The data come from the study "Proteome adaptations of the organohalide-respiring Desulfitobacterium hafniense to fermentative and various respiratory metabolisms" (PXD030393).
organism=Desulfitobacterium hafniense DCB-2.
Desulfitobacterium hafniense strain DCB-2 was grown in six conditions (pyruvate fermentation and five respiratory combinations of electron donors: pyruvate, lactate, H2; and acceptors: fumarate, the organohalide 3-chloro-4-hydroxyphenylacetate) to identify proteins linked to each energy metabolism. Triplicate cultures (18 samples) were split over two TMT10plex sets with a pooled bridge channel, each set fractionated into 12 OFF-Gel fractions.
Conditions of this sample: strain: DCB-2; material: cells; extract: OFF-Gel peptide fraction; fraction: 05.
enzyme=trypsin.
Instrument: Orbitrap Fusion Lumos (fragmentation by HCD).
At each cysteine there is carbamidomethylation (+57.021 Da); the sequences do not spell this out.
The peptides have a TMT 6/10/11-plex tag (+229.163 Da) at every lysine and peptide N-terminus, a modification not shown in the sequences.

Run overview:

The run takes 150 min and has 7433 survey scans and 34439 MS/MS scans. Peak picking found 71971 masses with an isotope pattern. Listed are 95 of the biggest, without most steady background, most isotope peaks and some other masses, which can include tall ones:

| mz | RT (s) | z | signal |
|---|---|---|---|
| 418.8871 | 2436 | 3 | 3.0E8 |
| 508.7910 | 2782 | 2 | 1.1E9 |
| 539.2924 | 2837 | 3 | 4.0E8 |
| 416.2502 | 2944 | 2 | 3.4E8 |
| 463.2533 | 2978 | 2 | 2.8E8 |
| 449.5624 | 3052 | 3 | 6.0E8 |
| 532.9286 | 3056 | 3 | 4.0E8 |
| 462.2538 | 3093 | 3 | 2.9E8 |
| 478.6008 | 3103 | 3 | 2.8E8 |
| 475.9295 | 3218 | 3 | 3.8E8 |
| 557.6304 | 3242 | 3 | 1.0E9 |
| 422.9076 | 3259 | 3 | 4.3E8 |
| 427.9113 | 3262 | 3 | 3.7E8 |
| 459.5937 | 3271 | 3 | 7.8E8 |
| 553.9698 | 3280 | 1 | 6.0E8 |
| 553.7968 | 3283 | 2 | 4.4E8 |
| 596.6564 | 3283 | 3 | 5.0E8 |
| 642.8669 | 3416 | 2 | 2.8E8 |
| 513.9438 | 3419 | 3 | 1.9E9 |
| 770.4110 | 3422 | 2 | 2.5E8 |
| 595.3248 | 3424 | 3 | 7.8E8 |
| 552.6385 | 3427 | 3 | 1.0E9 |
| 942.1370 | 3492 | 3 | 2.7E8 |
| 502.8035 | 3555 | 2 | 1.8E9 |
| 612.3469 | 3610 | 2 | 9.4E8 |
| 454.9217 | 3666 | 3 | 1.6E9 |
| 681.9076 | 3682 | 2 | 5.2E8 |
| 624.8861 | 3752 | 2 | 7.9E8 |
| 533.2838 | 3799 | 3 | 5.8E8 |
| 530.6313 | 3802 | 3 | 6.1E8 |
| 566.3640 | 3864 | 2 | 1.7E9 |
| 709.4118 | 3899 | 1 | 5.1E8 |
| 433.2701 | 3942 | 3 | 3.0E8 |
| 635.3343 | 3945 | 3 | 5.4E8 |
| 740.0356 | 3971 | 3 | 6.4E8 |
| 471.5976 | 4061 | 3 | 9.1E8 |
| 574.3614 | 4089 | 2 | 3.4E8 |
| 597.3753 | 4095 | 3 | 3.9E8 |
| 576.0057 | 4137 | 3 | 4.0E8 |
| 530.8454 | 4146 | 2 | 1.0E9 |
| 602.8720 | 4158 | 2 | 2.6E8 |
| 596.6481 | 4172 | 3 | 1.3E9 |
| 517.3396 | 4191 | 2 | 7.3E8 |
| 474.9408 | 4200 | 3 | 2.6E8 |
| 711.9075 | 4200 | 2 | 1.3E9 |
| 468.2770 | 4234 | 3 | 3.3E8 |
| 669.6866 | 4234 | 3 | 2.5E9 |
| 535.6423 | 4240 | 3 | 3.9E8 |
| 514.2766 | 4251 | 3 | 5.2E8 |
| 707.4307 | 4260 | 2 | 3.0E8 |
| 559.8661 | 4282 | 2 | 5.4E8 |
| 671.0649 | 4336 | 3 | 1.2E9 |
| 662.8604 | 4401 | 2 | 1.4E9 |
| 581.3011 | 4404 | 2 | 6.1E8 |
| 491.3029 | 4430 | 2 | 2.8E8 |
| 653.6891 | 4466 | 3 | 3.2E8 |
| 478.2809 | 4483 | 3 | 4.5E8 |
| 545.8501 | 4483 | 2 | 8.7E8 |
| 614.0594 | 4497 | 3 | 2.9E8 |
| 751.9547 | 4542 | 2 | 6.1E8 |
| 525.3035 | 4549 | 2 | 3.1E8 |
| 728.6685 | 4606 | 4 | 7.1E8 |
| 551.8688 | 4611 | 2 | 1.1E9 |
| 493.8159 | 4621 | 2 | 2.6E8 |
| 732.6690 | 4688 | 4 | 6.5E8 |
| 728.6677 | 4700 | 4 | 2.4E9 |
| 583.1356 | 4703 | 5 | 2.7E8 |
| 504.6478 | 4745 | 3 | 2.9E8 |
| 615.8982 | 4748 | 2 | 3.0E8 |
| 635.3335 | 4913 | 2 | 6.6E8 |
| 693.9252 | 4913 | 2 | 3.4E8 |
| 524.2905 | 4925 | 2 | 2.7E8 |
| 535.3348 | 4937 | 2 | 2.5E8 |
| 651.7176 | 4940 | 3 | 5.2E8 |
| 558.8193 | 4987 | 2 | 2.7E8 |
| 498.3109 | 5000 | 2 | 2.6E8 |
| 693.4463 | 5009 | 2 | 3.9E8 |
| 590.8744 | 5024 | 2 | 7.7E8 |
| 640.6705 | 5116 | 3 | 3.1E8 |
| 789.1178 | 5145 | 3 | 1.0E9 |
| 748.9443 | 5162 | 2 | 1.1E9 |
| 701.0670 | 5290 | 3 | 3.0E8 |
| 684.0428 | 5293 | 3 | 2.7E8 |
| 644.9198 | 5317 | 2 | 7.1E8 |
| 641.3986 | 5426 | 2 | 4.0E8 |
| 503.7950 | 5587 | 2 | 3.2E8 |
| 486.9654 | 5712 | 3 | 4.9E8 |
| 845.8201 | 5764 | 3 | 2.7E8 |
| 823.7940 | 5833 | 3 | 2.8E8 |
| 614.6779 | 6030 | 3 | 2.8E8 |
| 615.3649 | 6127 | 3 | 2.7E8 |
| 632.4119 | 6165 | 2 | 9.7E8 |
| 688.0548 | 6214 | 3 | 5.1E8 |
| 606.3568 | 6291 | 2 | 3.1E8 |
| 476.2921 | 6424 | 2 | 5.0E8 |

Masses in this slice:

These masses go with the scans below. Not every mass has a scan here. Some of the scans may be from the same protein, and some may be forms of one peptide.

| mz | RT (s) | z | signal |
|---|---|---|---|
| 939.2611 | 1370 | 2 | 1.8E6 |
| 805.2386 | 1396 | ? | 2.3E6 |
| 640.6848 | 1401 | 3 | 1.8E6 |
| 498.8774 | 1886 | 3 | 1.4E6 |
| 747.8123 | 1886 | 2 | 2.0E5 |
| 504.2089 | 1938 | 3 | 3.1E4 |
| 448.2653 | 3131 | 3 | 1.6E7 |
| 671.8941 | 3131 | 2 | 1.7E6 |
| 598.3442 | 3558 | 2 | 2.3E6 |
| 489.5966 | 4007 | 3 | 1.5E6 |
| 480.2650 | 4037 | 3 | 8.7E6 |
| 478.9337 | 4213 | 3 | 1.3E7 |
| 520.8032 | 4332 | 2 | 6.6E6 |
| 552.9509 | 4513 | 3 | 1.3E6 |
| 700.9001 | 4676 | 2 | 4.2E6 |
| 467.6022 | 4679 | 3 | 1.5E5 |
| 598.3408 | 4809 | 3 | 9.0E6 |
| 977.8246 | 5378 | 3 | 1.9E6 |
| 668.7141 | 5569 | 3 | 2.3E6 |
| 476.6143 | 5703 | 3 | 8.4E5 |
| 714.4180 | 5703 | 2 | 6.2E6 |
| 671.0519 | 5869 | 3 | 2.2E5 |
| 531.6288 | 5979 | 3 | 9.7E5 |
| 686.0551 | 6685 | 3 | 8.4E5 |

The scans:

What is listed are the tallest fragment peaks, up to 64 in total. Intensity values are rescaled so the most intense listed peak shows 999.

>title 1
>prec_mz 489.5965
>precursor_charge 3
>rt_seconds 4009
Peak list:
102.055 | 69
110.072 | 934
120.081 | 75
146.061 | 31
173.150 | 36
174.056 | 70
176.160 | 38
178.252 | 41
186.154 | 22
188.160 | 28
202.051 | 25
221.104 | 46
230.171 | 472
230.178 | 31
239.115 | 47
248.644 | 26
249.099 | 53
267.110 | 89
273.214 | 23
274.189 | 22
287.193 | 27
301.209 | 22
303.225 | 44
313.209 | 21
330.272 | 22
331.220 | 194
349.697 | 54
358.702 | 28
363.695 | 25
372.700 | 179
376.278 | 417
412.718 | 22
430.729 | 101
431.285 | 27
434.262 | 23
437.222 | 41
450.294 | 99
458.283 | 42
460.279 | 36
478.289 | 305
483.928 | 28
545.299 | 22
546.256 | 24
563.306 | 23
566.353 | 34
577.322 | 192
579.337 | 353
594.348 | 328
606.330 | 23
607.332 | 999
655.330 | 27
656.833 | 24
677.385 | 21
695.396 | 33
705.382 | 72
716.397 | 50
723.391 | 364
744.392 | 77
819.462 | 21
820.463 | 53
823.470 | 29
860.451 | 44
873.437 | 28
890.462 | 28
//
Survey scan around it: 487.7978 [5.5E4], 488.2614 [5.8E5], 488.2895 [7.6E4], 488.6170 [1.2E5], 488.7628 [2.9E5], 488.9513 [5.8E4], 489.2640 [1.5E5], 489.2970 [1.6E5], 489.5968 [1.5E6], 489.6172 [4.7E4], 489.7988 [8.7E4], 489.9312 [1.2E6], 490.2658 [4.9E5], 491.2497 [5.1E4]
Ranked matches:
- TFEHEW[Dioxidation]K [90%]
Protein: Na(+)/H(+) antiporter NhaA (nhaA, B8FPI3)
Annotated peaks: {"102.055": "imm(E)", "110.072": "imm(H)", "120.081": "imm(F)", "230.171": "whole tag", "239.115": "internal EH-CO", "249.099": "internal EH-H2O", "267.110": "internal EH", "303.225": "a1", "331.220": "b1", "363.695": "b4-H2O²⁺", "372.700": "b4²⁺", "376.278": "y1", "430.729": "y4²⁺", "437.222": "b5²⁺", "450.294": "a2", "460.279": "b2-H2O", "478.289": "b2", "546.256": "b6²⁺", "577.322": "y2-NH3", "579.337": "a3", "594.348": "y2", "607.332": "b3", "705.382": "y3-H2O", "716.397": "a4", "723.391": "y3", "744.392": "b4", "860.451": "y4", "873.437": "b5"}

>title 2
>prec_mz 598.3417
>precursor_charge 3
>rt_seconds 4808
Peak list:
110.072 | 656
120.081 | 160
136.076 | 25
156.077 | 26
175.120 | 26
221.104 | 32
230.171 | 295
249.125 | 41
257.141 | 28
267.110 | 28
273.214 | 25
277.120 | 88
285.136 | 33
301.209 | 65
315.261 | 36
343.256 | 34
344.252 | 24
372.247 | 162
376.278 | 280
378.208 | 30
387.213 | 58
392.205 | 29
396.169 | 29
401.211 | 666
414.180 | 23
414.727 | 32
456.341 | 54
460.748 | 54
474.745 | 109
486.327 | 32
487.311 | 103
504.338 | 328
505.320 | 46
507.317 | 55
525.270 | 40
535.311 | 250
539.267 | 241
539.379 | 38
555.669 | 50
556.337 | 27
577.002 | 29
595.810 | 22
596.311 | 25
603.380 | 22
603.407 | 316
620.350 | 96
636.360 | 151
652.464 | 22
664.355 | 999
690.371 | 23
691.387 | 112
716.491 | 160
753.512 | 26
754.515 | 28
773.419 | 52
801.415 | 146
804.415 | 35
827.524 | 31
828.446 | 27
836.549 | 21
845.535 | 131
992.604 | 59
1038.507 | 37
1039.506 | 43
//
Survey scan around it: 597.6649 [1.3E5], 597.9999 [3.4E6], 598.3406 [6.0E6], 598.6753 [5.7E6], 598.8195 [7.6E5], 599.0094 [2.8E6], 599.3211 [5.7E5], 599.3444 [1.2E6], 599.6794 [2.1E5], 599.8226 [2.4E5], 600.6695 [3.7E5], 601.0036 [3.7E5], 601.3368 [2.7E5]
Ranked matches:
- AAYEHFEIVQK [99%]
Protein: GCN5-related N-acetyltransferase (Dhaf_2153, B8FS49)
Annotated peaks: {"110.072": "imm(H)", "120.081": "imm(F)", "136.076": "imm(Y)", "230.171": "whole tag", "249.125": "internal FE-CO", "257.141": "internal HF-CO", "267.110": "internal EH", "273.214": "a1", "277.120": "internal FE", "285.136": "internal HF", "301.209": "b1", "344.252": "a2", "372.247": "b2", "376.278": "y1", "392.205": "b5-H2O²⁺", "396.169": "internal EHF-H2O", "401.211": "b5²⁺", "414.180": "internal EHF", "474.745": "b6²⁺", "486.327": "y2-H2O", "487.311": "y2-NH3", "504.338": "y2", "507.317": "a3", "535.311": "b3", "539.267": "b7²⁺", "595.810": "b8²⁺", "596.311": "b8²⁺ M+1", "603.407": "y3", "636.360": "a4", "664.355": "b4", "716.491": "y4", "773.419": "a5", "801.415": "b5", "827.524": "y5-H2O", "845.535": "y5", "992.604": "y6"}

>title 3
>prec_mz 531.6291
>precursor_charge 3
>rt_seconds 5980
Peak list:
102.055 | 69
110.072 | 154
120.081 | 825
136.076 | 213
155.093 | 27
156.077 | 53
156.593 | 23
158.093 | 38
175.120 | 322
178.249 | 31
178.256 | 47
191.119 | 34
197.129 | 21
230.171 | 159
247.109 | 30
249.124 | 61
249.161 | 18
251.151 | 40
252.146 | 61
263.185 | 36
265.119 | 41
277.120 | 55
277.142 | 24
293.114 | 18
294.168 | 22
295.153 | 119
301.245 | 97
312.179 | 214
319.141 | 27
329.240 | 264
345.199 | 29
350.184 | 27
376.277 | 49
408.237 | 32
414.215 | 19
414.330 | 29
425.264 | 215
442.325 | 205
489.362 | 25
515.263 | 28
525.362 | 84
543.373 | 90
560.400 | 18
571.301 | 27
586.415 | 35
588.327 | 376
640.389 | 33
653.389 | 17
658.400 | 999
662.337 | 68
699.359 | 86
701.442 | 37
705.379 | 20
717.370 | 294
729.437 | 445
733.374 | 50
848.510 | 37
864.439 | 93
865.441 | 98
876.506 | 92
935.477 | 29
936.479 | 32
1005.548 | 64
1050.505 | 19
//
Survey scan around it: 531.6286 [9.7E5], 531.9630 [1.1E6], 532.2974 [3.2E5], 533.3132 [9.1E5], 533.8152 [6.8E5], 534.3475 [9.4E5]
Ranked matches:
- VITDAFEYLHR [99%]
Protein: VanW family protein (Dhaf_3060, B8G022)
Annotated peaks: {"102.055": "imm(E)", "110.072": "imm(H)", "120.081": "imm(F)", "136.076": "imm(Y)", "156.593": "y2²⁺", "158.093": "y1-NH3", "175.120": "y1", "230.171": "whole tag", "249.124": "internal FE-CO", "251.151": "internal LH", "265.119": "internal EY-CO", "277.120": "internal FE", "293.114": "internal EY", "294.168": "y2-H2O", "295.153": "y2-NH3", "301.245": "a1", "312.179": "y2", "329.240": "b1", "350.184": "y5-H2O²⁺", "408.237": "y3-NH3", "414.215": "internal YLH", "414.330": "a2", "425.264": "y3", "442.325": "b2", "525.362": "b3-H2O", "543.373": "b3", "571.301": "y4-NH3", "588.327": "y4", "640.389": "b4-H2O", "658.400": "b4", "699.359": "y5-H2O", "701.442": "a5", "717.370": "y5", "729.437": "b5", "848.510": "a6", "864.439": "y6", "865.441": "y6 M+1", "876.506": "b6", "935.477": "y7", "936.479": "y7 M+1", "1005.548": "b7", "1050.505": "y8"}

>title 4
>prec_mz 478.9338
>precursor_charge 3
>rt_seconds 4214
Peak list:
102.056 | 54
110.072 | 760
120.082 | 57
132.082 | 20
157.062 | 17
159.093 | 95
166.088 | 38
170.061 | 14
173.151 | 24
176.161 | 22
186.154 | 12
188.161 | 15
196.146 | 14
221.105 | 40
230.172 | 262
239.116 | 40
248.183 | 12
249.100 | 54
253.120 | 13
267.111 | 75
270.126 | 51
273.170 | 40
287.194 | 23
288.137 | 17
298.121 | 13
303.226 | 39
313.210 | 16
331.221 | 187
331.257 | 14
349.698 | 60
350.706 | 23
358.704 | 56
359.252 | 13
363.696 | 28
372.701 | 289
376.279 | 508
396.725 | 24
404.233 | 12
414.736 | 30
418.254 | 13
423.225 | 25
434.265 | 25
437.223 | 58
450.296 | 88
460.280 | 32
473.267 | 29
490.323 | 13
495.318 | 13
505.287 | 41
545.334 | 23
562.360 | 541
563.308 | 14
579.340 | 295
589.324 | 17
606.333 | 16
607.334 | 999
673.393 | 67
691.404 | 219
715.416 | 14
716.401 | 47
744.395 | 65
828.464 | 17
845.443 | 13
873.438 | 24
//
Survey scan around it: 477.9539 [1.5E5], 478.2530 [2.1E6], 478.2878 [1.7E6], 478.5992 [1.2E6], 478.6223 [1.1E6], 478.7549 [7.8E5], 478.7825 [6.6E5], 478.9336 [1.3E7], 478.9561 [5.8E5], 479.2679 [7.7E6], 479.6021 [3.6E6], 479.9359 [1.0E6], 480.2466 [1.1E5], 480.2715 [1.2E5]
Compared with scan 1, the neutral mass is about 31.99 Da lighter. The peaks in common include that scan's b1, b3, b4, b4²⁺, b5, b5²⁺ and y1. Shifted by that mass, divided by the ion's charge: scan 1's y2 to 562.360, y3 to 691.404, y4 to 828.464, y4²⁺ to 414.736.
Ranked matches:
- TFEHEWK [99%]
Protein: Na(+)/H(+) antiporter NhaA (nhaA, B8FPI3)
Annotated peaks: {"102.056": "imm(E)", "110.072": "imm(H)", "120.082": "imm(F)", "159.093": "imm(W)", "230.172": "whole tag", "239.116": "internal EH-CO", "249.100": "internal EH-H2O", "267.111": "internal EH", "273.170": "y2-NH3²⁺", "303.226": "a1", "331.221": "b1", "359.252": "y1-NH3", "363.696": "b4-H2O²⁺", "372.701": "b4²⁺", "376.279": "y1", "414.736": "y4²⁺", "437.223": "b5²⁺", "450.296": "a2", "460.280": "b2-H2O", "545.334": "y2-NH3", "562.360": "y2", "579.340": "a3", "589.324": "b3-H2O", "607.334": "b3", "673.393": "y3-H2O", "691.404": "y3", "716.401": "a4", "744.395": "b4", "828.464": "y4", "845.443": "a5", "873.438": "b5"}

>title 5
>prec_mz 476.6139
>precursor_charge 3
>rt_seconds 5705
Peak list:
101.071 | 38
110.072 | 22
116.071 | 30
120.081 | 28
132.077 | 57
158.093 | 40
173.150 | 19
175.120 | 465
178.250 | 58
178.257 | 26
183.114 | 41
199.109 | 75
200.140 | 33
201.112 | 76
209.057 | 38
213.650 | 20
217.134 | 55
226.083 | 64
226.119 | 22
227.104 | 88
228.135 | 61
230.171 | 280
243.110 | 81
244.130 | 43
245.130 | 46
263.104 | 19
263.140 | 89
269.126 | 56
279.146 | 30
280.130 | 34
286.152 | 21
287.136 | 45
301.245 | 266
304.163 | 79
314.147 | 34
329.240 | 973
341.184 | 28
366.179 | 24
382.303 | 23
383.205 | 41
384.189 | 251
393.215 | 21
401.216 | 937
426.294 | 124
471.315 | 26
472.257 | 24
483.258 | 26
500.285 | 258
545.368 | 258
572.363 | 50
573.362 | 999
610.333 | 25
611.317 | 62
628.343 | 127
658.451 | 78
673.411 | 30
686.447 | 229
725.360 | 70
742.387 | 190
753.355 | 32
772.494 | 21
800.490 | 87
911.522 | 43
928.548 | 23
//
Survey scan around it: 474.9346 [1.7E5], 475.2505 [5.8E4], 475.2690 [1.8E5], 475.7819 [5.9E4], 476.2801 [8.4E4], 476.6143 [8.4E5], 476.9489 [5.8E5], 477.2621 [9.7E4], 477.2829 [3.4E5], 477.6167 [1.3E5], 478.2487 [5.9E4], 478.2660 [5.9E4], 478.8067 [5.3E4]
Ranked matches:
- VPFLNQVPER [99%]
Protein: Glycolate oxidase iron-sulfur subunit (Dhaf_4384, B8FVI7)
Annotated peaks: {"101.071": "imm(Q)", "120.081": "imm(F)", "158.093": "y1-NH3", "175.120": "y1", "199.109": "internal PE-CO", "200.140": "internal LN-CO", "201.112": "y3²⁺", "217.134": "internal PF-CO", "227.104": "internal PE", "228.135": "internal LN", "230.171": "whole tag", "243.110": "internal NQ", "245.130": "internal PF", "286.152": "y2-H2O", "287.136": "y2-NH3", "301.245": "a1", "304.163": "y2", "329.240": "b1", "383.205": "y3-H2O", "384.189": "y3-NH3", "401.216": "y3", "426.294": "b2", "472.257": "internal PFLN", "483.258": "y4-NH3", "500.285": "y4", "545.368": "a3", "573.362": "b3", "610.333": "y5-H2O", "611.317": "y5-NH3", "628.343": "y5", "658.451": "a4", "686.447": "b4", "725.360": "y6-NH3", "742.387": "y6", "772.494": "a5", "800.490": "b5", "911.522": "b6-NH3", "928.548": "b6"}

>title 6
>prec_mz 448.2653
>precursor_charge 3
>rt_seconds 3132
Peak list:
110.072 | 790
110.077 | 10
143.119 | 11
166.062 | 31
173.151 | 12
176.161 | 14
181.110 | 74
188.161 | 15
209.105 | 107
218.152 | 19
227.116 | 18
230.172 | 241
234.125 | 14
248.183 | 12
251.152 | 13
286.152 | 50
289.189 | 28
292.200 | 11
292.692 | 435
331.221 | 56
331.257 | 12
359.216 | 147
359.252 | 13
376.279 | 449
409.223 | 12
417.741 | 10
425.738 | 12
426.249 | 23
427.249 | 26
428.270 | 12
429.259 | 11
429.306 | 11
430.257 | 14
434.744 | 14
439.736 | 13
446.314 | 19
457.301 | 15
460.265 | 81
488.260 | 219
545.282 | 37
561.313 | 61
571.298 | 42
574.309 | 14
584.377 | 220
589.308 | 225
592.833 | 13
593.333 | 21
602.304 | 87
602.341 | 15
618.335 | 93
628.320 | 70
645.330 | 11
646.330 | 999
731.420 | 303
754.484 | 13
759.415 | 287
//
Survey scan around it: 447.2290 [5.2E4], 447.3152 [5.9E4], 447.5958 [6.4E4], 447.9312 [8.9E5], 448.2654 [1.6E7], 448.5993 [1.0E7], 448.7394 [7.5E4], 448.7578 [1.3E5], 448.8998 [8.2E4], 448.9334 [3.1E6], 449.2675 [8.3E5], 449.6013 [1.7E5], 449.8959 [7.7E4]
Ranked matches:
- EETGIHAK [99%]
Protein: NUDIX hydrolase (Dhaf_0380, B8G1S4)
Annotated peaks: {"110.072": "imm(H)", "181.110": "internal HA-CO", "209.105": "internal HA", "230.172": "whole tag", "251.152": "internal IH", "292.692": "y3²⁺", "331.221": "a1", "359.216": "b1", "359.252": "y1-NH3", "376.279": "y1", "409.223": "internal TGIH", "428.270": "y6²⁺", "429.306": "y2-H2O", "439.736": "b6-H2O²⁺", "460.265": "a2", "488.260": "b2", "561.313": "a3", "571.298": "b3-H2O", "584.377": "y3", "589.308": "b3", "618.335": "a4", "628.320": "b4-H2O", "646.330": "b4", "731.420": "a5", "754.484": "y5", "759.415": "b5"}

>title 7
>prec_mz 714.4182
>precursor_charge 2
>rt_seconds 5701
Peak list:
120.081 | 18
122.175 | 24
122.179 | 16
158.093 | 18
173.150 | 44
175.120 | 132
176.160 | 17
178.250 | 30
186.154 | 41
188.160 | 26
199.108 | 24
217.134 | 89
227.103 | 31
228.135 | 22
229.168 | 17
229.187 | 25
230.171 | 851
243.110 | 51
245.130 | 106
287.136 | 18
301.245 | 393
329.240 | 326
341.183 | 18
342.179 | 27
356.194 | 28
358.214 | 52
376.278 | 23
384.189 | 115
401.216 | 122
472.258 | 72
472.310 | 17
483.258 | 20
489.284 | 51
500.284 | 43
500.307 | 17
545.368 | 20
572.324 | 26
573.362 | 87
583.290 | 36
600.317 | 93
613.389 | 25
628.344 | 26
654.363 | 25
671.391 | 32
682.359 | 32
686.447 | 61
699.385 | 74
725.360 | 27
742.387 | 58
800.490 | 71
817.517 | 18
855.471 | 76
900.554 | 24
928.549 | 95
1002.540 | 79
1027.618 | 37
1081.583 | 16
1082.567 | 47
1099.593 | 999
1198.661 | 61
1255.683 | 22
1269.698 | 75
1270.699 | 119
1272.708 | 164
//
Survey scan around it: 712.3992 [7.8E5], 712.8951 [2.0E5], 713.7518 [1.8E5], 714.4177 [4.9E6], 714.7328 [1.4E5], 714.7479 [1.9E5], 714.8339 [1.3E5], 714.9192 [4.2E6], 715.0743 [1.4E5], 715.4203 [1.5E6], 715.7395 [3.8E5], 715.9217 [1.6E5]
The same neutral mass as scan 5, at another charge and at about the same time. Recurring here: scan 5's b4, b5, b6, y1, y3, y4, y5 and y6.
Ranked matches:
- VPFLNQVPER [99%]
Protein: Glycolate oxidase iron-sulfur subunit (Dhaf_4384, B8FVI7)
Annotated peaks: {"120.081": "imm(F)", "158.093": "y1-NH3", "175.120": "y1", "199.108": "internal PE-CO", "217.134": "internal PF-CO", "227.103": "internal PE", "228.135": "internal LN", "230.171": "whole tag", "243.110": "internal NQ", "245.130": "internal PF", "287.136": "y2-NH3", "301.245": "a1", "329.240": "b1", "342.179": "internal NQV", "356.194": "internal LNQ", "358.214": "internal PFL", "384.189": "y3-NH3", "401.216": "y3", "472.258": "internal PFLN", "483.258": "y4-NH3", "500.284": "y4", "545.368": "a3", "573.362": "b3", "600.317": "internal PFLNQ", "628.344": "y5", "686.447": "b4", "699.385": "internal PFLNQV", "725.360": "y6-NH3", "742.387": "y6", "800.490": "b5", "855.471": "y7", "900.554": "a6", "928.549": "b6", "1002.540": "y8", "1027.618": "b7", "1081.583": "y9-H2O", "1082.567": "y9-NH3", "1099.593": "y9"}

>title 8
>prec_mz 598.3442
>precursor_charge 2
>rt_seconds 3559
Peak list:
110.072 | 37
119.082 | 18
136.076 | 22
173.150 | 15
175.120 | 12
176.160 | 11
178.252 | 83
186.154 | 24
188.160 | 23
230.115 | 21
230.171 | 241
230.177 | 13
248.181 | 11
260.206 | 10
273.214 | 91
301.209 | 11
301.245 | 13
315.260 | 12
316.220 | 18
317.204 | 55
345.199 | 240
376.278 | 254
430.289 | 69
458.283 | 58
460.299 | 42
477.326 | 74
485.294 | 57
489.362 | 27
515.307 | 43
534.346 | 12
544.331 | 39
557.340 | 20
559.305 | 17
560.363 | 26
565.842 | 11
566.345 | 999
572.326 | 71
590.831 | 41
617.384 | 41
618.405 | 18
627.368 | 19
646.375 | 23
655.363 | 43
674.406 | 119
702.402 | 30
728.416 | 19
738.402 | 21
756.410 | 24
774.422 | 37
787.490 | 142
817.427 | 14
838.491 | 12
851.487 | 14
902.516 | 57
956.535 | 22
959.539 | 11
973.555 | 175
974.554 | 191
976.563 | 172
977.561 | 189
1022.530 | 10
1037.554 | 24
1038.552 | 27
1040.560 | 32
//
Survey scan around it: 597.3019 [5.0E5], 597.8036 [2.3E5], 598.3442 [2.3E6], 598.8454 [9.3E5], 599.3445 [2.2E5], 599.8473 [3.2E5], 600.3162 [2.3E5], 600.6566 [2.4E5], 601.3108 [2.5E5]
Ranked matches:
- DLGGM[Oxidation]TK [99%]
Protein: VanW family protein (Dhaf_3060, B8G022)
Annotated peaks: {"230.171": "whole tag", "317.204": "a1", "345.199": "b1", "376.278": "y1", "430.289": "a2", "458.283": "b2", "460.299": "y2-NH3", "477.326": "y2", "515.307": "b3", "544.331": "a4", "560.363": "y3-CH4SO", "566.345": "p-CH4SO²⁺", "572.326": "b4", "617.384": "y4-CH4SO", "655.363": "b5-CH4SO", "674.406": "y5-CH4SO", "738.402": "y5", "756.410": "b6-CH4SO", "787.490": "y6-CH4SO", "851.487": "y6"}

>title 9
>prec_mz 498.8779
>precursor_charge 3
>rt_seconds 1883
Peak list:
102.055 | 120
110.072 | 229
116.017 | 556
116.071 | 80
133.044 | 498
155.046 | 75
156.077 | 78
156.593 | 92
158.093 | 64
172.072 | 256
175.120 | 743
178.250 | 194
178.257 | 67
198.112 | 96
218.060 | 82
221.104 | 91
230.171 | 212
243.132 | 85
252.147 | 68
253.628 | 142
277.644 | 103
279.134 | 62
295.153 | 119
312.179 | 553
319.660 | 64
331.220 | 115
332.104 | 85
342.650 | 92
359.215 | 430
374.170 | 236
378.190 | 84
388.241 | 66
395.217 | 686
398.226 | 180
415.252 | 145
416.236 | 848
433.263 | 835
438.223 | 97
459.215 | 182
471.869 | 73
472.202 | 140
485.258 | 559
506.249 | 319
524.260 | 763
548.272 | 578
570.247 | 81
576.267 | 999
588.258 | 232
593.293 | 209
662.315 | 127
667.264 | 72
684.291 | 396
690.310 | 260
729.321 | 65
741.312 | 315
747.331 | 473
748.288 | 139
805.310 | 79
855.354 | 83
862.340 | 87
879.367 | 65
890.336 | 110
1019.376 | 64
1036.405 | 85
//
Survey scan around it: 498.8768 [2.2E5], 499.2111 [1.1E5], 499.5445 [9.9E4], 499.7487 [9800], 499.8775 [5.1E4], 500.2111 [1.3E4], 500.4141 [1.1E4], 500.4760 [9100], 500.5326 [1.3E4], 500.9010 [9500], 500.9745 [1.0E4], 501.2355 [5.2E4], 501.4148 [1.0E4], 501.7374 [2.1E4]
Ranked matches:
- EGCNGCEM[Oxidation]HR [99%]
Protein: Hydrogenase large subunit domain protein (Dhaf_0996, B8FYG9)
Annotated peaks: {"102.055": "imm(E)", "110.072": "imm(H)", "133.044": "imm(C(cam))", "156.593": "y2²⁺", "158.093": "y1-NH3", "172.072": "internal NG", "175.120": "y1", "218.060": "internal GC", "230.171": "whole tag", "295.153": "y2-NH3", "312.179": "y2", "331.220": "a1", "332.104": "internal GCN", "359.215": "b1", "388.241": "a2", "395.217": "y3-CH4SO", "398.226": "b2-H2O", "416.236": "b2", "459.215": "y3", "524.260": "y4-CH4SO", "548.272": "a3", "570.247": "y4-H2O", "576.267": "b3", "588.258": "y4", "662.315": "a4", "684.291": "y5-CH4SO", "690.310": "b4", "729.321": "b5-H2O", "741.312": "y6-CH4SO", "747.331": "b5", "748.288": "y5", "805.310": "y6", "855.354": "y7-CH4SO", "890.336": "b6-NH3", "1019.376": "b7-NH3", "1036.405": "b7"}

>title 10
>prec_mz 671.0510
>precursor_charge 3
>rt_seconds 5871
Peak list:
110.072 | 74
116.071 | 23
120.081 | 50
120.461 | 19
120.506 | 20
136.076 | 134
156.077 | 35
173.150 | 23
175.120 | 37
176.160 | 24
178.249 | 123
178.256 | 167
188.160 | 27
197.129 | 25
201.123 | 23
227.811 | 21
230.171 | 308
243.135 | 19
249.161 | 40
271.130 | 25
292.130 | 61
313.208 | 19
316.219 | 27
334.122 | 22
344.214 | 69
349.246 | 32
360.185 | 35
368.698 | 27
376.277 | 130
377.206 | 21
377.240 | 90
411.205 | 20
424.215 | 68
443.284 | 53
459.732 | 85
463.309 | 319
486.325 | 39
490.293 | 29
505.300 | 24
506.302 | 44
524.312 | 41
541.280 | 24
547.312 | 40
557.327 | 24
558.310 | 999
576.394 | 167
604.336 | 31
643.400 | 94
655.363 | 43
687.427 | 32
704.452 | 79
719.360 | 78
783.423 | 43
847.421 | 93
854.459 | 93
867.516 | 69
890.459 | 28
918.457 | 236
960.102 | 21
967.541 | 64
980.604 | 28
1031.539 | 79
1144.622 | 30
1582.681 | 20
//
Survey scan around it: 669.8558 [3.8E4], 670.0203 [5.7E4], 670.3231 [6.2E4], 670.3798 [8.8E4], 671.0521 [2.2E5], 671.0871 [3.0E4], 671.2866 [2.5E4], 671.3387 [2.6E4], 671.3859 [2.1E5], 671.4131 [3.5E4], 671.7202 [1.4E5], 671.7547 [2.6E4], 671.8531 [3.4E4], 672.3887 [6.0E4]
Ranked matches:
- M[Oxidation]IGGDQAILYQISK [99%]
Protein: NUDIX hydrolase (Dhaf_0380, B8G1S4)
Annotated peaks: {"136.076": "imm(Y)", "230.171": "whole tag", "344.214": "y4-NH3²⁺", "376.277": "y1", "377.206": "b1", "463.309": "y2", "490.293": "b2", "547.312": "b3", "576.394": "y3", "604.336": "b4", "655.363": "b5-CH4SO", "687.427": "y4-NH3", "704.452": "y4", "719.360": "b5", "783.423": "b6-CH4SO", "847.421": "b6", "854.459": "b7-CH4SO", "867.516": "y5", "890.459": "a7", "918.457": "b7", "967.541": "b8-CH4SO", "980.604": "y6", "1031.539": "b8", "1144.622": "b9"}

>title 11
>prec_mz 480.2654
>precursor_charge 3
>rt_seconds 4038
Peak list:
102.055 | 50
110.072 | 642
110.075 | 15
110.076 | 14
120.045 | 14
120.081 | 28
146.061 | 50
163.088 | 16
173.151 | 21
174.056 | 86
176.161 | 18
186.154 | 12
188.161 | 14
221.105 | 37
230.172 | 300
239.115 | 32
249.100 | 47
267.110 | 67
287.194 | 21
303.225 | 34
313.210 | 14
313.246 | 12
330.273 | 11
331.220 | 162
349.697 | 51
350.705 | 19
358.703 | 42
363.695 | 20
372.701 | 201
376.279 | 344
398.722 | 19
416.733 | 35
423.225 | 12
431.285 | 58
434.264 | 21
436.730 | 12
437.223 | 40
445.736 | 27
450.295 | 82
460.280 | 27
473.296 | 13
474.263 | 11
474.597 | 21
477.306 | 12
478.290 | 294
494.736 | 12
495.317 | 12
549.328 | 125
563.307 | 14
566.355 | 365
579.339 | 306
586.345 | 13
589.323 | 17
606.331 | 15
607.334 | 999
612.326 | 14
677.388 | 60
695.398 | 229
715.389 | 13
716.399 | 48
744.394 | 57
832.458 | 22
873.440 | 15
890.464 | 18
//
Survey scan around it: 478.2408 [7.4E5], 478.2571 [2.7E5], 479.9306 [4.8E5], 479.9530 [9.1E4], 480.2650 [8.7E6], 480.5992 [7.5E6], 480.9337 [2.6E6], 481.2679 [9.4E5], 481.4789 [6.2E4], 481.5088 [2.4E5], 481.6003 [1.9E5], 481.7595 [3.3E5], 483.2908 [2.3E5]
Against scan 4, this peptide measures about 3.99 Da heavier. Recurring here: that scan's b1, b3, b4, b4²⁺, b5, b5²⁺ and y1. Moved by the same mass, divided by the ion's charge: scan 4's y2 to 566.355, y3 to 695.398, y4 to 832.458, y4²⁺ to 416.733.
Ranked matches:
- TFEHEW[Trp->Kynurenin]K [90%]
Protein: Na(+)/H(+) antiporter NhaA (nhaA, B8FPI3)
Annotated peaks: {"102.055": "imm(E)", "110.072": "imm(H)", "120.081": "imm(F)", "230.172": "whole tag", "239.115": "internal EH-CO", "249.100": "internal EH-H2O", "267.110": "internal EH", "303.225": "a1", "331.220": "b1", "363.695": "b4-H2O²⁺", "372.701": "b4²⁺", "376.279": "y1", "416.733": "y4²⁺", "437.223": "b5²⁺", "450.295": "a2", "460.280": "b2-H2O", "474.263": "p-H2O³⁺", "478.290": "b2", "549.328": "y2-NH3", "566.355": "y2", "579.339": "a3", "589.323": "b3-H2O", "607.334": "b3", "677.388": "y3-H2O", "695.398": "y3", "716.399": "a4", "744.394": "b4", "832.458": "y4", "873.440": "b5"}

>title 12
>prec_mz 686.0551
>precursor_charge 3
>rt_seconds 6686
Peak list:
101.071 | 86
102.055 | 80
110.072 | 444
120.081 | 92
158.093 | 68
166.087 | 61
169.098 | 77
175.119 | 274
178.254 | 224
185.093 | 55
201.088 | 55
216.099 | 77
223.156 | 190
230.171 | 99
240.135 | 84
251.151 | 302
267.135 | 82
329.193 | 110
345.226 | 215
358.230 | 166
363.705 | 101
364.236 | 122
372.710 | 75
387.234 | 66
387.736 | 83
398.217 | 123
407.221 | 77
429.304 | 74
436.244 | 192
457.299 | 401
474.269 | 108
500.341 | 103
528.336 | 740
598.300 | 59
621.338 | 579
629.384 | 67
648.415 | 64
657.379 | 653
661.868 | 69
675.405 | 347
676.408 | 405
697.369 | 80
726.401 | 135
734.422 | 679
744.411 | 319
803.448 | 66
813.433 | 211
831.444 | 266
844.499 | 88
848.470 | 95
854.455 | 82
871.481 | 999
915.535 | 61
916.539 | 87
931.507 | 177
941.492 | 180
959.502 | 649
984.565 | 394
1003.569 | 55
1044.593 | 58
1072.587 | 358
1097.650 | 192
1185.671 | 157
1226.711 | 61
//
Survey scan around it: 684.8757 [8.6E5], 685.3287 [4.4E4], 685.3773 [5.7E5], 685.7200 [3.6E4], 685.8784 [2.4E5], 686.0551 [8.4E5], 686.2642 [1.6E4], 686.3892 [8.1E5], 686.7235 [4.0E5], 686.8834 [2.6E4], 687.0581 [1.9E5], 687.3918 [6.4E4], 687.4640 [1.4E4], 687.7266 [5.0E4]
Ranked matches:
- GAVAESSQLIHLFEAVR [99%]
Protein: Hydrogenase large subunit domain protein (Dhaf_0996, B8FYG9)
Annotated peaks: {"101.071": "imm(Q)", "102.055": "imm(E)", "110.072": "imm(H)", "120.081": "imm(F)", "158.093": "y1-NH3", "175.119": "y1", "201.088": "internal AE", "216.099": "internal SQ", "223.156": "internal IH-CO", "230.171": "whole tag", "251.151": "internal IH", "345.226": "y3", "358.230": "b2", "364.236": "internal LIH", "398.217": "internal HLF", "429.304": "a3", "436.244": "y7²⁺", "457.299": "b3", "474.269": "y4", "500.341": "a4", "528.336": "b4", "621.338": "y5", "629.384": "a5", "657.379": "b5", "661.868": "b11²⁺", "726.401": "b6-H2O", "734.422": "y6", "744.411": "b6", "803.448": "a7", "813.433": "b7-H2O", "831.444": "b7", "854.455": "y7-NH3", "871.481": "y7", "931.507": "a8", "941.492": "b8-H2O", "959.502": "b8", "984.565": "y8", "1044.593": "a9", "1072.587": "b9", "1097.650": "y9", "1185.671": "b10"}

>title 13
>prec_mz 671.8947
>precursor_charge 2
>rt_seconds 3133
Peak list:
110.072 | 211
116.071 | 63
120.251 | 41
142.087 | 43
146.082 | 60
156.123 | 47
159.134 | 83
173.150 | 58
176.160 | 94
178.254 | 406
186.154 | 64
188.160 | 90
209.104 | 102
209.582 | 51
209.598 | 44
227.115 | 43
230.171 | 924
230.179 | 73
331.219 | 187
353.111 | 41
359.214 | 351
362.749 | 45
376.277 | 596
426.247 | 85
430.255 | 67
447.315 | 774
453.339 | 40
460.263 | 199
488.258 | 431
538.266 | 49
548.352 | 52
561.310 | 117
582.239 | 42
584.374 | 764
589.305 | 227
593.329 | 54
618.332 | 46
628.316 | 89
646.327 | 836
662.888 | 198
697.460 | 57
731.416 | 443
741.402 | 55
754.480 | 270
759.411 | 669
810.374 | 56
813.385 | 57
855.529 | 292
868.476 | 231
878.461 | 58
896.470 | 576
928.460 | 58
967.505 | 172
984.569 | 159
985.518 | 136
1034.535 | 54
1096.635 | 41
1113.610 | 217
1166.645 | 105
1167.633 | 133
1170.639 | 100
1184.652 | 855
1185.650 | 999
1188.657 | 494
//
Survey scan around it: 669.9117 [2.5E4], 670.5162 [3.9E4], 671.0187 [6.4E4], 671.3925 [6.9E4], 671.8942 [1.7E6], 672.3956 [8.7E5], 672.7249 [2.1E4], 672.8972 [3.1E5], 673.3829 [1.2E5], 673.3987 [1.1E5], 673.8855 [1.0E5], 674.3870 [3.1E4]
The same neutral mass as scan 6, in a different charge state and at about the same time. Recurring here: scan 6's b1, b2, b3, b4, b5, y1, y3 and y5.
Ranked matches:
- EETGIHAK [99%]
Protein: NUDIX hydrolase (Dhaf_0380, B8G1S4)
Annotated peaks: {"110.072": "imm(H)", "209.104": "internal HA", "230.171": "whole tag", "331.219": "a1", "359.214": "b1", "376.277": "y1", "447.315": "y2", "460.263": "a2", "488.258": "b2", "561.310": "a3", "584.374": "y3", "589.305": "b3", "618.332": "a4", "628.316": "b4-H2O", "646.327": "b4", "662.888": "p-H2O²⁺", "697.460": "y4", "731.416": "a5", "741.402": "b5-H2O", "754.480": "y5", "759.411": "b5", "855.529": "y6", "868.476": "a6", "878.461": "b6-H2O", "896.470": "b6", "967.505": "b7", "984.569": "y7"}

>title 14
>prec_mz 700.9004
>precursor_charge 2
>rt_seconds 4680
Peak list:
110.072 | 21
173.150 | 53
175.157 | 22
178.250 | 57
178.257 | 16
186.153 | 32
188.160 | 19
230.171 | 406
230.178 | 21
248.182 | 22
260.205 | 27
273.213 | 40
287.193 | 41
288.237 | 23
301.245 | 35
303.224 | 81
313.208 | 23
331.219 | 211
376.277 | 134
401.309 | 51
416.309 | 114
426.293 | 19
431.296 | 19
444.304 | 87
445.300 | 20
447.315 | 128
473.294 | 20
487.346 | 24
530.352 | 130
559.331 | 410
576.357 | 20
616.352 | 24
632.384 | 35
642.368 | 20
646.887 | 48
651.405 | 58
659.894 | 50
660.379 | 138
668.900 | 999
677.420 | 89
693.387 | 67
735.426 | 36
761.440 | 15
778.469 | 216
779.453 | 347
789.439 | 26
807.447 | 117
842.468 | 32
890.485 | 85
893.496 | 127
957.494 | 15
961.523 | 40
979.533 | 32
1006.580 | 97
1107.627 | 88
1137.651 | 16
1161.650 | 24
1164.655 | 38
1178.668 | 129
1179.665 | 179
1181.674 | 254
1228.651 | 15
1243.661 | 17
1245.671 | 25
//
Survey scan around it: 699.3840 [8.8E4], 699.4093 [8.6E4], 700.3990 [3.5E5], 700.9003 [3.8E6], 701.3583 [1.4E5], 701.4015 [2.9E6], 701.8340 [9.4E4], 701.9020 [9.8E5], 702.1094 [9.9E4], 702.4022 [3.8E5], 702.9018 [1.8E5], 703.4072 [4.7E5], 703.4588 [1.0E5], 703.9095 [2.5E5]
Ranked matches:
- TIDTFM[Oxidation]AK [99%]
Protein: Glycolate oxidase iron-sulfur subunit (Dhaf_4384, B8FVI7)
Annotated peaks: {"230.171": "whole tag", "303.224": "a1", "331.219": "b1", "376.277": "y1", "416.309": "a2", "426.293": "b2-H2O", "444.304": "b2", "447.315": "y2", "530.352": "y3-CH4SO", "559.331": "b3", "632.384": "a4", "642.368": "b4-H2O", "660.379": "b4", "668.900": "p-CH4SO²⁺", "677.420": "y4-CH4SO", "778.469": "y5-CH4SO", "779.453": "a5", "789.439": "b5-H2O", "807.447": "b5", "842.468": "y5", "890.485": "b6-CH4SO", "893.496": "y6-CH4SO", "957.494": "y6", "961.523": "b7-CH4SO", "1006.580": "y7-CH4SO"}

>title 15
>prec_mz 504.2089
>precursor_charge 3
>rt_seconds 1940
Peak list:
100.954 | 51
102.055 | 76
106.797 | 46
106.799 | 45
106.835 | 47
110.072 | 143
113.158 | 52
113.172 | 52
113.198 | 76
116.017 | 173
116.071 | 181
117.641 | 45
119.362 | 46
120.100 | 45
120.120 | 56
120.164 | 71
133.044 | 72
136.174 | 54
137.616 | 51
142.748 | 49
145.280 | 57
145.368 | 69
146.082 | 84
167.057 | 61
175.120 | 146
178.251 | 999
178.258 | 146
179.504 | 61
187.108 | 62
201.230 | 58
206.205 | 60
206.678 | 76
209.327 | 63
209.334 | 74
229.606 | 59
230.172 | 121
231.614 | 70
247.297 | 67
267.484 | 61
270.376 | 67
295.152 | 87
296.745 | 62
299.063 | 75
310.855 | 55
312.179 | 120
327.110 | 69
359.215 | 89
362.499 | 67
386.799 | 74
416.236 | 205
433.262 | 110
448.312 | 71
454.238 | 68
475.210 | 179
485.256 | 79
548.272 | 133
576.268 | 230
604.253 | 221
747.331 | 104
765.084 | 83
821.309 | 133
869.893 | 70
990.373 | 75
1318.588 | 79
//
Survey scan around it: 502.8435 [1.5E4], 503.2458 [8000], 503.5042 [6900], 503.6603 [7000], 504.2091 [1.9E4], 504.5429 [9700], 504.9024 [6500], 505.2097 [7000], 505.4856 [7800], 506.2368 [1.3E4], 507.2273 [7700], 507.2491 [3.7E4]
Against scan 9, the neutral mass is about 15.99 Da heavier. Recurring here: that scan's b1, b2, b3, b5, y1 and y2. Shifted by that mass: scan 9's y3 to 475.210, y4 to 604.253, y6 to 821.309.
Ranked matches:
- EGCNGCEM[Dioxidation]HR [90%]
Protein: Hydrogenase large subunit domain protein (Dhaf_0996, B8FYG9)
Annotated peaks: {"102.055": "imm(E)", "110.072": "imm(H)", "133.044": "imm(C(cam))", "175.120": "y1", "230.172": "whole tag", "295.152": "y2-NH3", "312.179": "y2", "359.215": "b1", "416.236": "b2", "475.210": "y3", "548.272": "a3", "576.268": "b3", "604.253": "y4", "747.331": "b5", "821.309": "y6"}

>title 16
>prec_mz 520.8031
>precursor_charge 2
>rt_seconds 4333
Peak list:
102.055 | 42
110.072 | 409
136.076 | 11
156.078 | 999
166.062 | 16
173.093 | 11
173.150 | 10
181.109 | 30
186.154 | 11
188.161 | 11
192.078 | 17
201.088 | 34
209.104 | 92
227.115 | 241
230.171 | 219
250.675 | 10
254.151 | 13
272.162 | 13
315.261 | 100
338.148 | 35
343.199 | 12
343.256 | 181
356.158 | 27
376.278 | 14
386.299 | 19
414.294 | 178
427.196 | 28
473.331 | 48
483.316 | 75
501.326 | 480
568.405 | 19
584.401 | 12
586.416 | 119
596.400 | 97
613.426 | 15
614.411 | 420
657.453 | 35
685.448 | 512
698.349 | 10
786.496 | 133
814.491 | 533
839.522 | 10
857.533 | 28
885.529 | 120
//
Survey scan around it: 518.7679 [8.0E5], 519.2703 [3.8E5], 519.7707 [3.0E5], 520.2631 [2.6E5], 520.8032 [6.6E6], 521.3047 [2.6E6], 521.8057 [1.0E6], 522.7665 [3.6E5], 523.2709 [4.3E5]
Ranked matches:
- IASIAEAH [99%]
Protein: Hydrogenase large subunit domain protein (Dhaf_0996, B8FYG9)
Annotated peaks: {"102.055": "imm(E)", "110.072": "imm(H)", "156.078": "y1", "173.093": "internal AE-CO", "201.088": "internal AE", "209.104": "y2-H2O", "227.115": "y2", "230.171": "whole tag", "254.151": "internal ASI-H2O", "272.162": "internal ASI", "315.261": "a1", "338.148": "y3-H2O", "343.199": "internal ASIA", "343.256": "b1", "356.158": "y3", "386.299": "a2", "414.294": "b2", "427.196": "y4", "473.331": "a3", "483.316": "b3-H2O", "501.326": "b3", "586.416": "a4", "596.400": "b4-H2O", "614.411": "b4", "657.453": "a5", "685.448": "b5", "698.349": "y7", "786.496": "a6", "814.491": "b6", "857.533": "a7", "885.529": "b7"}

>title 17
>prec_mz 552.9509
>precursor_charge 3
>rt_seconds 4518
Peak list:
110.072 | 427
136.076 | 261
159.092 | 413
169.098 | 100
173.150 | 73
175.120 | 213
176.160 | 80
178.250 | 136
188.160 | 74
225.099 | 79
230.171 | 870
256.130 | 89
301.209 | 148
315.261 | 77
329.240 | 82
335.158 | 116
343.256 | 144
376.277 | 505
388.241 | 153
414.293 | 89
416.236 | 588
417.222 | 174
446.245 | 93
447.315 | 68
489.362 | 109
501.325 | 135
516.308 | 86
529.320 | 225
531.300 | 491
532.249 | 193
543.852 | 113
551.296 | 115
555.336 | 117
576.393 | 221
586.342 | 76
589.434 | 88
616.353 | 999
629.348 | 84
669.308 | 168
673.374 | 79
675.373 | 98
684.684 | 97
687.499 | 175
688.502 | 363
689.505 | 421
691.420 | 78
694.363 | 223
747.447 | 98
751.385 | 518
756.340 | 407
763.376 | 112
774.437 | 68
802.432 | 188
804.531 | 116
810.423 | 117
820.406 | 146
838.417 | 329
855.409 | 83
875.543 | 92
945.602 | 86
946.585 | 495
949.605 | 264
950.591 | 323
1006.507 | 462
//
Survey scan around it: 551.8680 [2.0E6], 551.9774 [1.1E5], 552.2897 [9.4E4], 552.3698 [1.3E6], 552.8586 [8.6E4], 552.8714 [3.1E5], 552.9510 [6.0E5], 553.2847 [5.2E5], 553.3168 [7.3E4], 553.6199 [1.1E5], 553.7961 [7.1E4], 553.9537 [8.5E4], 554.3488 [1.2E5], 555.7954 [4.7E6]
Ranked matches:
- SALDWVSHDQNR [98%]
Protein: Hydrogenase large subunit domain protein (Dhaf_0996, B8FYG9)
Annotated peaks: {"110.072": "imm(H)", "159.092": "imm(W)", "175.120": "y1", "230.171": "whole tag", "335.158": "y5²⁺", "388.241": "b2", "417.222": "y3", "501.325": "b3", "532.249": "y4", "616.353": "b4", "669.308": "y5", "756.340": "y6", "774.437": "a5", "802.432": "b5", "855.409": "y7"}

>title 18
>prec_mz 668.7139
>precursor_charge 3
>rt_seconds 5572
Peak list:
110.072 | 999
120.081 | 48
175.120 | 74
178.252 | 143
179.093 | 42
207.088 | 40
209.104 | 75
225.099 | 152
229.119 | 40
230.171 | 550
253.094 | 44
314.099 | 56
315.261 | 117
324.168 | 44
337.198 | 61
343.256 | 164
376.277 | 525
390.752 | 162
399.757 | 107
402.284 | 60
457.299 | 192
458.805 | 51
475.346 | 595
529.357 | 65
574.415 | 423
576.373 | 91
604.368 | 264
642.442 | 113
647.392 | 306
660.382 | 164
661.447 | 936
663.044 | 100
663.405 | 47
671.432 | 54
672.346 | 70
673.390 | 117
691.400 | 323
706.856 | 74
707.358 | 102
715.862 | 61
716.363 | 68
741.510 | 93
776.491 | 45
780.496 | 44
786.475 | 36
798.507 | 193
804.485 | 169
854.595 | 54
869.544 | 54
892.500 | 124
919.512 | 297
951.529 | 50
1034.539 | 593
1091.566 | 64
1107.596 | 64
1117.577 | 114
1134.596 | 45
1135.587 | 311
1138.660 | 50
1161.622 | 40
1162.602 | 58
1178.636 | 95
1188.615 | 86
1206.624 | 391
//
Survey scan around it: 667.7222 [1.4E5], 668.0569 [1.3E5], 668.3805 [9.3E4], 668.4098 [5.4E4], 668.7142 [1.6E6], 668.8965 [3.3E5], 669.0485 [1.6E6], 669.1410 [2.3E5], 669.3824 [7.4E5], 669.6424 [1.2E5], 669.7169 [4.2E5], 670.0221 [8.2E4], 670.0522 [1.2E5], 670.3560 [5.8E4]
Ranked matches:
- LNFSLDDTAHSVVK [99%]
Protein: Glycolate oxidase iron-sulfur subunit (Dhaf_4384, B8FVI7)
Annotated peaks: {"110.072": "imm(H)", "120.081": "imm(F)", "207.088": "internal HS-H2O", "209.104": "internal AH", "225.099": "internal HS", "229.119": "internal LD", "230.171": "whole tag", "315.261": "a1", "324.168": "internal HSV", "343.256": "b1", "376.277": "y1", "390.752": "y5-H2O²⁺", "399.757": "y5²⁺", "457.299": "b2", "475.346": "y2", "574.415": "y3", "576.373": "a3", "604.368": "b3", "661.447": "y4", "663.044": "p-NH3³⁺", "663.405": "a4", "672.346": "b10²⁺", "673.390": "b4-H2O", "691.400": "b4", "706.856": "b11-H2O²⁺", "707.358": "b11-H2O²⁺ M+1", "715.862": "b11²⁺", "716.363": "b11²⁺ M+1", "776.491": "a5", "780.496": "y5-H2O", "786.475": "b5-H2O", "798.507": "y5", "804.485": "b5", "869.544": "y6", "919.512": "b6", "1034.539": "b7", "1107.596": "a8", "1117.577": "b8-H2O", "1135.587": "b8", "1178.636": "a9", "1188.615": "b9-H2O", "1206.624": "b9"}

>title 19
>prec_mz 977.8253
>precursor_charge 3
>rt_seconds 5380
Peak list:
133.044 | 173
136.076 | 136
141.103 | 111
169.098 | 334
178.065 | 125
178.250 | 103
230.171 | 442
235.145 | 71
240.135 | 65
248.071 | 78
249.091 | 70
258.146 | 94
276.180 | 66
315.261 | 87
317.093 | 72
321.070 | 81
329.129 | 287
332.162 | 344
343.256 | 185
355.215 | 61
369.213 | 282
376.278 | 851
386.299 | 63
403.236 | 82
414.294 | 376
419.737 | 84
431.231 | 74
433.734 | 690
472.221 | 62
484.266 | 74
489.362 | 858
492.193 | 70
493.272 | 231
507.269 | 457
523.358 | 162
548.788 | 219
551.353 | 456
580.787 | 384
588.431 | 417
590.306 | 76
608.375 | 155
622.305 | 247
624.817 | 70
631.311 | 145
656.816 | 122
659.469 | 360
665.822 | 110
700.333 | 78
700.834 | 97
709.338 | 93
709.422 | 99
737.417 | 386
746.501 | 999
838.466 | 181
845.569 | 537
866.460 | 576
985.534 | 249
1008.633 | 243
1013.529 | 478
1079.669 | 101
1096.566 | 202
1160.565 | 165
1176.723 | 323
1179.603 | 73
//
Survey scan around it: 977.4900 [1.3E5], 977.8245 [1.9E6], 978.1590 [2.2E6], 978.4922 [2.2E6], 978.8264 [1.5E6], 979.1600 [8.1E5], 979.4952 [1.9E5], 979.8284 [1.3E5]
Ranked matches:
- LAHGEEFM[Oxidation]TSSCCPAYVSAVIK [99%]
Protein: Hydrogenase large subunit domain protein (Dhaf_0996, B8FYG9)
Annotated peaks: {"133.044": "imm(C(cam))", "136.076": "imm(Y)", "141.103": "internal PA-CO", "169.098": "internal PA", "230.171": "whole tag", "240.135": "internal VSA-H2O", "248.071": "internal SC", "249.091": "internal M[Oxidation]T", "258.146": "internal VSA", "276.180": "b3²⁺", "315.261": "a1", "321.070": "internal CC", "329.129": "internal CPA", "332.162": "internal PAY", "343.256": "b1", "369.213": "b5²⁺", "376.278": "y1", "386.299": "a2", "414.294": "b2", "431.231": "internal PAYV", "433.734": "b6²⁺", "489.362": "y2", "492.193": "internal CPAY", "507.269": "b7²⁺", "523.358": "a3", "551.353": "b3", "580.787": "b8²⁺", "588.431": "y3", "608.375": "b4", "622.305": "b9-H2O²⁺", "631.311": "b9²⁺", "659.469": "y4", "665.822": "b10-H2O²⁺", "709.338": "b11-H2O²⁺", "709.422": "a5", "737.417": "b5", "746.501": "y5", "838.466": "a6", "845.569": "y6", "866.460": "b6", "985.534": "a7", "1008.633": "y7", "1013.529": "b7", "1079.669": "y8", "1096.566": "b8-CH4SO", "1160.565": "b8", "1176.723": "y9"}

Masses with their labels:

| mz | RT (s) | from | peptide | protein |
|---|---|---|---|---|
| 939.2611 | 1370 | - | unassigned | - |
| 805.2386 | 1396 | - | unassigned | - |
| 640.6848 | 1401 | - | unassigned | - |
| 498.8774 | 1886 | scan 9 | EGCNGCEM[Oxidation]HR | Hydrogenase large subunit domain protein (B8FYG9) |
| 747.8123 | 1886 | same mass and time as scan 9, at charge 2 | EGCNGCEM[Oxidation]HR | Hydrogenase large subunit domain protein (B8FYG9) |
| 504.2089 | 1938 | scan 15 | EGCNGCEM[Dioxidation]HR | Hydrogenase large subunit domain protein (B8FYG9) |
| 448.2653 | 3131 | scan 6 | EETGIHAK | NUDIX hydrolase (B8G1S4) |
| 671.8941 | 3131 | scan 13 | EETGIHAK | NUDIX hydrolase (B8G1S4) |
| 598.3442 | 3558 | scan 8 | DLGGM[Oxidation]TK | VanW family protein (B8G022) |
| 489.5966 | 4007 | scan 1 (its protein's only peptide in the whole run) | TFEHEW[Dioxidation]K | nhaA (rests on one peptide) |
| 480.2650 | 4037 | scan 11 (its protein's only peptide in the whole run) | TFEHEW[Trp->Kynurenin]K | nhaA (rests on one peptide) |
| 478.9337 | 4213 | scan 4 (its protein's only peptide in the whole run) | TFEHEWK | nhaA (rests on one peptide) |
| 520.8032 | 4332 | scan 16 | IASIAEAH | Hydrogenase large subunit domain protein (B8FYG9) |
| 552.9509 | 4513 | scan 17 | SALDWVSHDQNR | Hydrogenase large subunit domain protein (B8FYG9) |
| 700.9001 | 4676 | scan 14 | TIDTFM[Oxidation]AK | Glycolate oxidase iron-sulfur subunit (B8FVI7) |
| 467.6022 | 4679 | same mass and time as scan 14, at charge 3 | TIDTFM[Oxidation]AK | Glycolate oxidase iron-sulfur subunit (B8FVI7) |
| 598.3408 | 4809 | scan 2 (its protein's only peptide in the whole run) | AAYEHFEIVQK | GCN5-related N-acetyltransferase (B8FS49) (rests on one peptide) |
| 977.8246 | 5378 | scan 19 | LAHGEEFM[Oxidation]TSSCCPAYVSAVIK | Hydrogenase large subunit domain protein (B8FYG9) |
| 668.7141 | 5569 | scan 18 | LNFSLDDTAHSVVK | Glycolate oxidase iron-sulfur subunit (B8FVI7) |
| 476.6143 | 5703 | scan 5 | VPFLNQVPER | Glycolate oxidase iron-sulfur subunit (B8FVI7) |
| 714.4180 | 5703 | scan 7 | VPFLNQVPER | Glycolate oxidase iron-sulfur subunit (B8FVI7) |
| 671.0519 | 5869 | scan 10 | M[Oxidation]IGGDQAILYQISK | NUDIX hydrolase (B8G1S4) |
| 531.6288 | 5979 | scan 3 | VITDAFEYLHR | VanW family protein (B8G022) |
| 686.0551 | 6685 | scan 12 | GAVAESSQLIHLFEAVR | Hydrogenase large subunit domain protein (B8FYG9) |

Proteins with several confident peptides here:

- Scans 3 and 8: 2 peptides of VanW family protein (Dhaf_3060, B8G022). These scans cover residues 47-53 and 101-111 of its 373 residues.
- Scans 5, 7, 14 and 18: 3 peptides of Glycolate oxidase iron-sulfur subunit (Dhaf_4384, B8FVI7). These scans cover residues 153-162, 180-193 and 231-238 of its 414 residues.
- Scans 6, 10 and 13: 2 peptides of NUDIX hydrolase (Dhaf_0380, B8G1S4). These scans cover residues 93-100 and 183-196 of its 199 residues.
- Scans 9, 12, 15, 16, 17 and 19: 5 peptides of Hydrogenase large subunit domain protein (Dhaf_0996, B8FYG9). These scans cover residues 16-27, 77-86, 162-169, 183-199 and 260-281 of its 454 residues.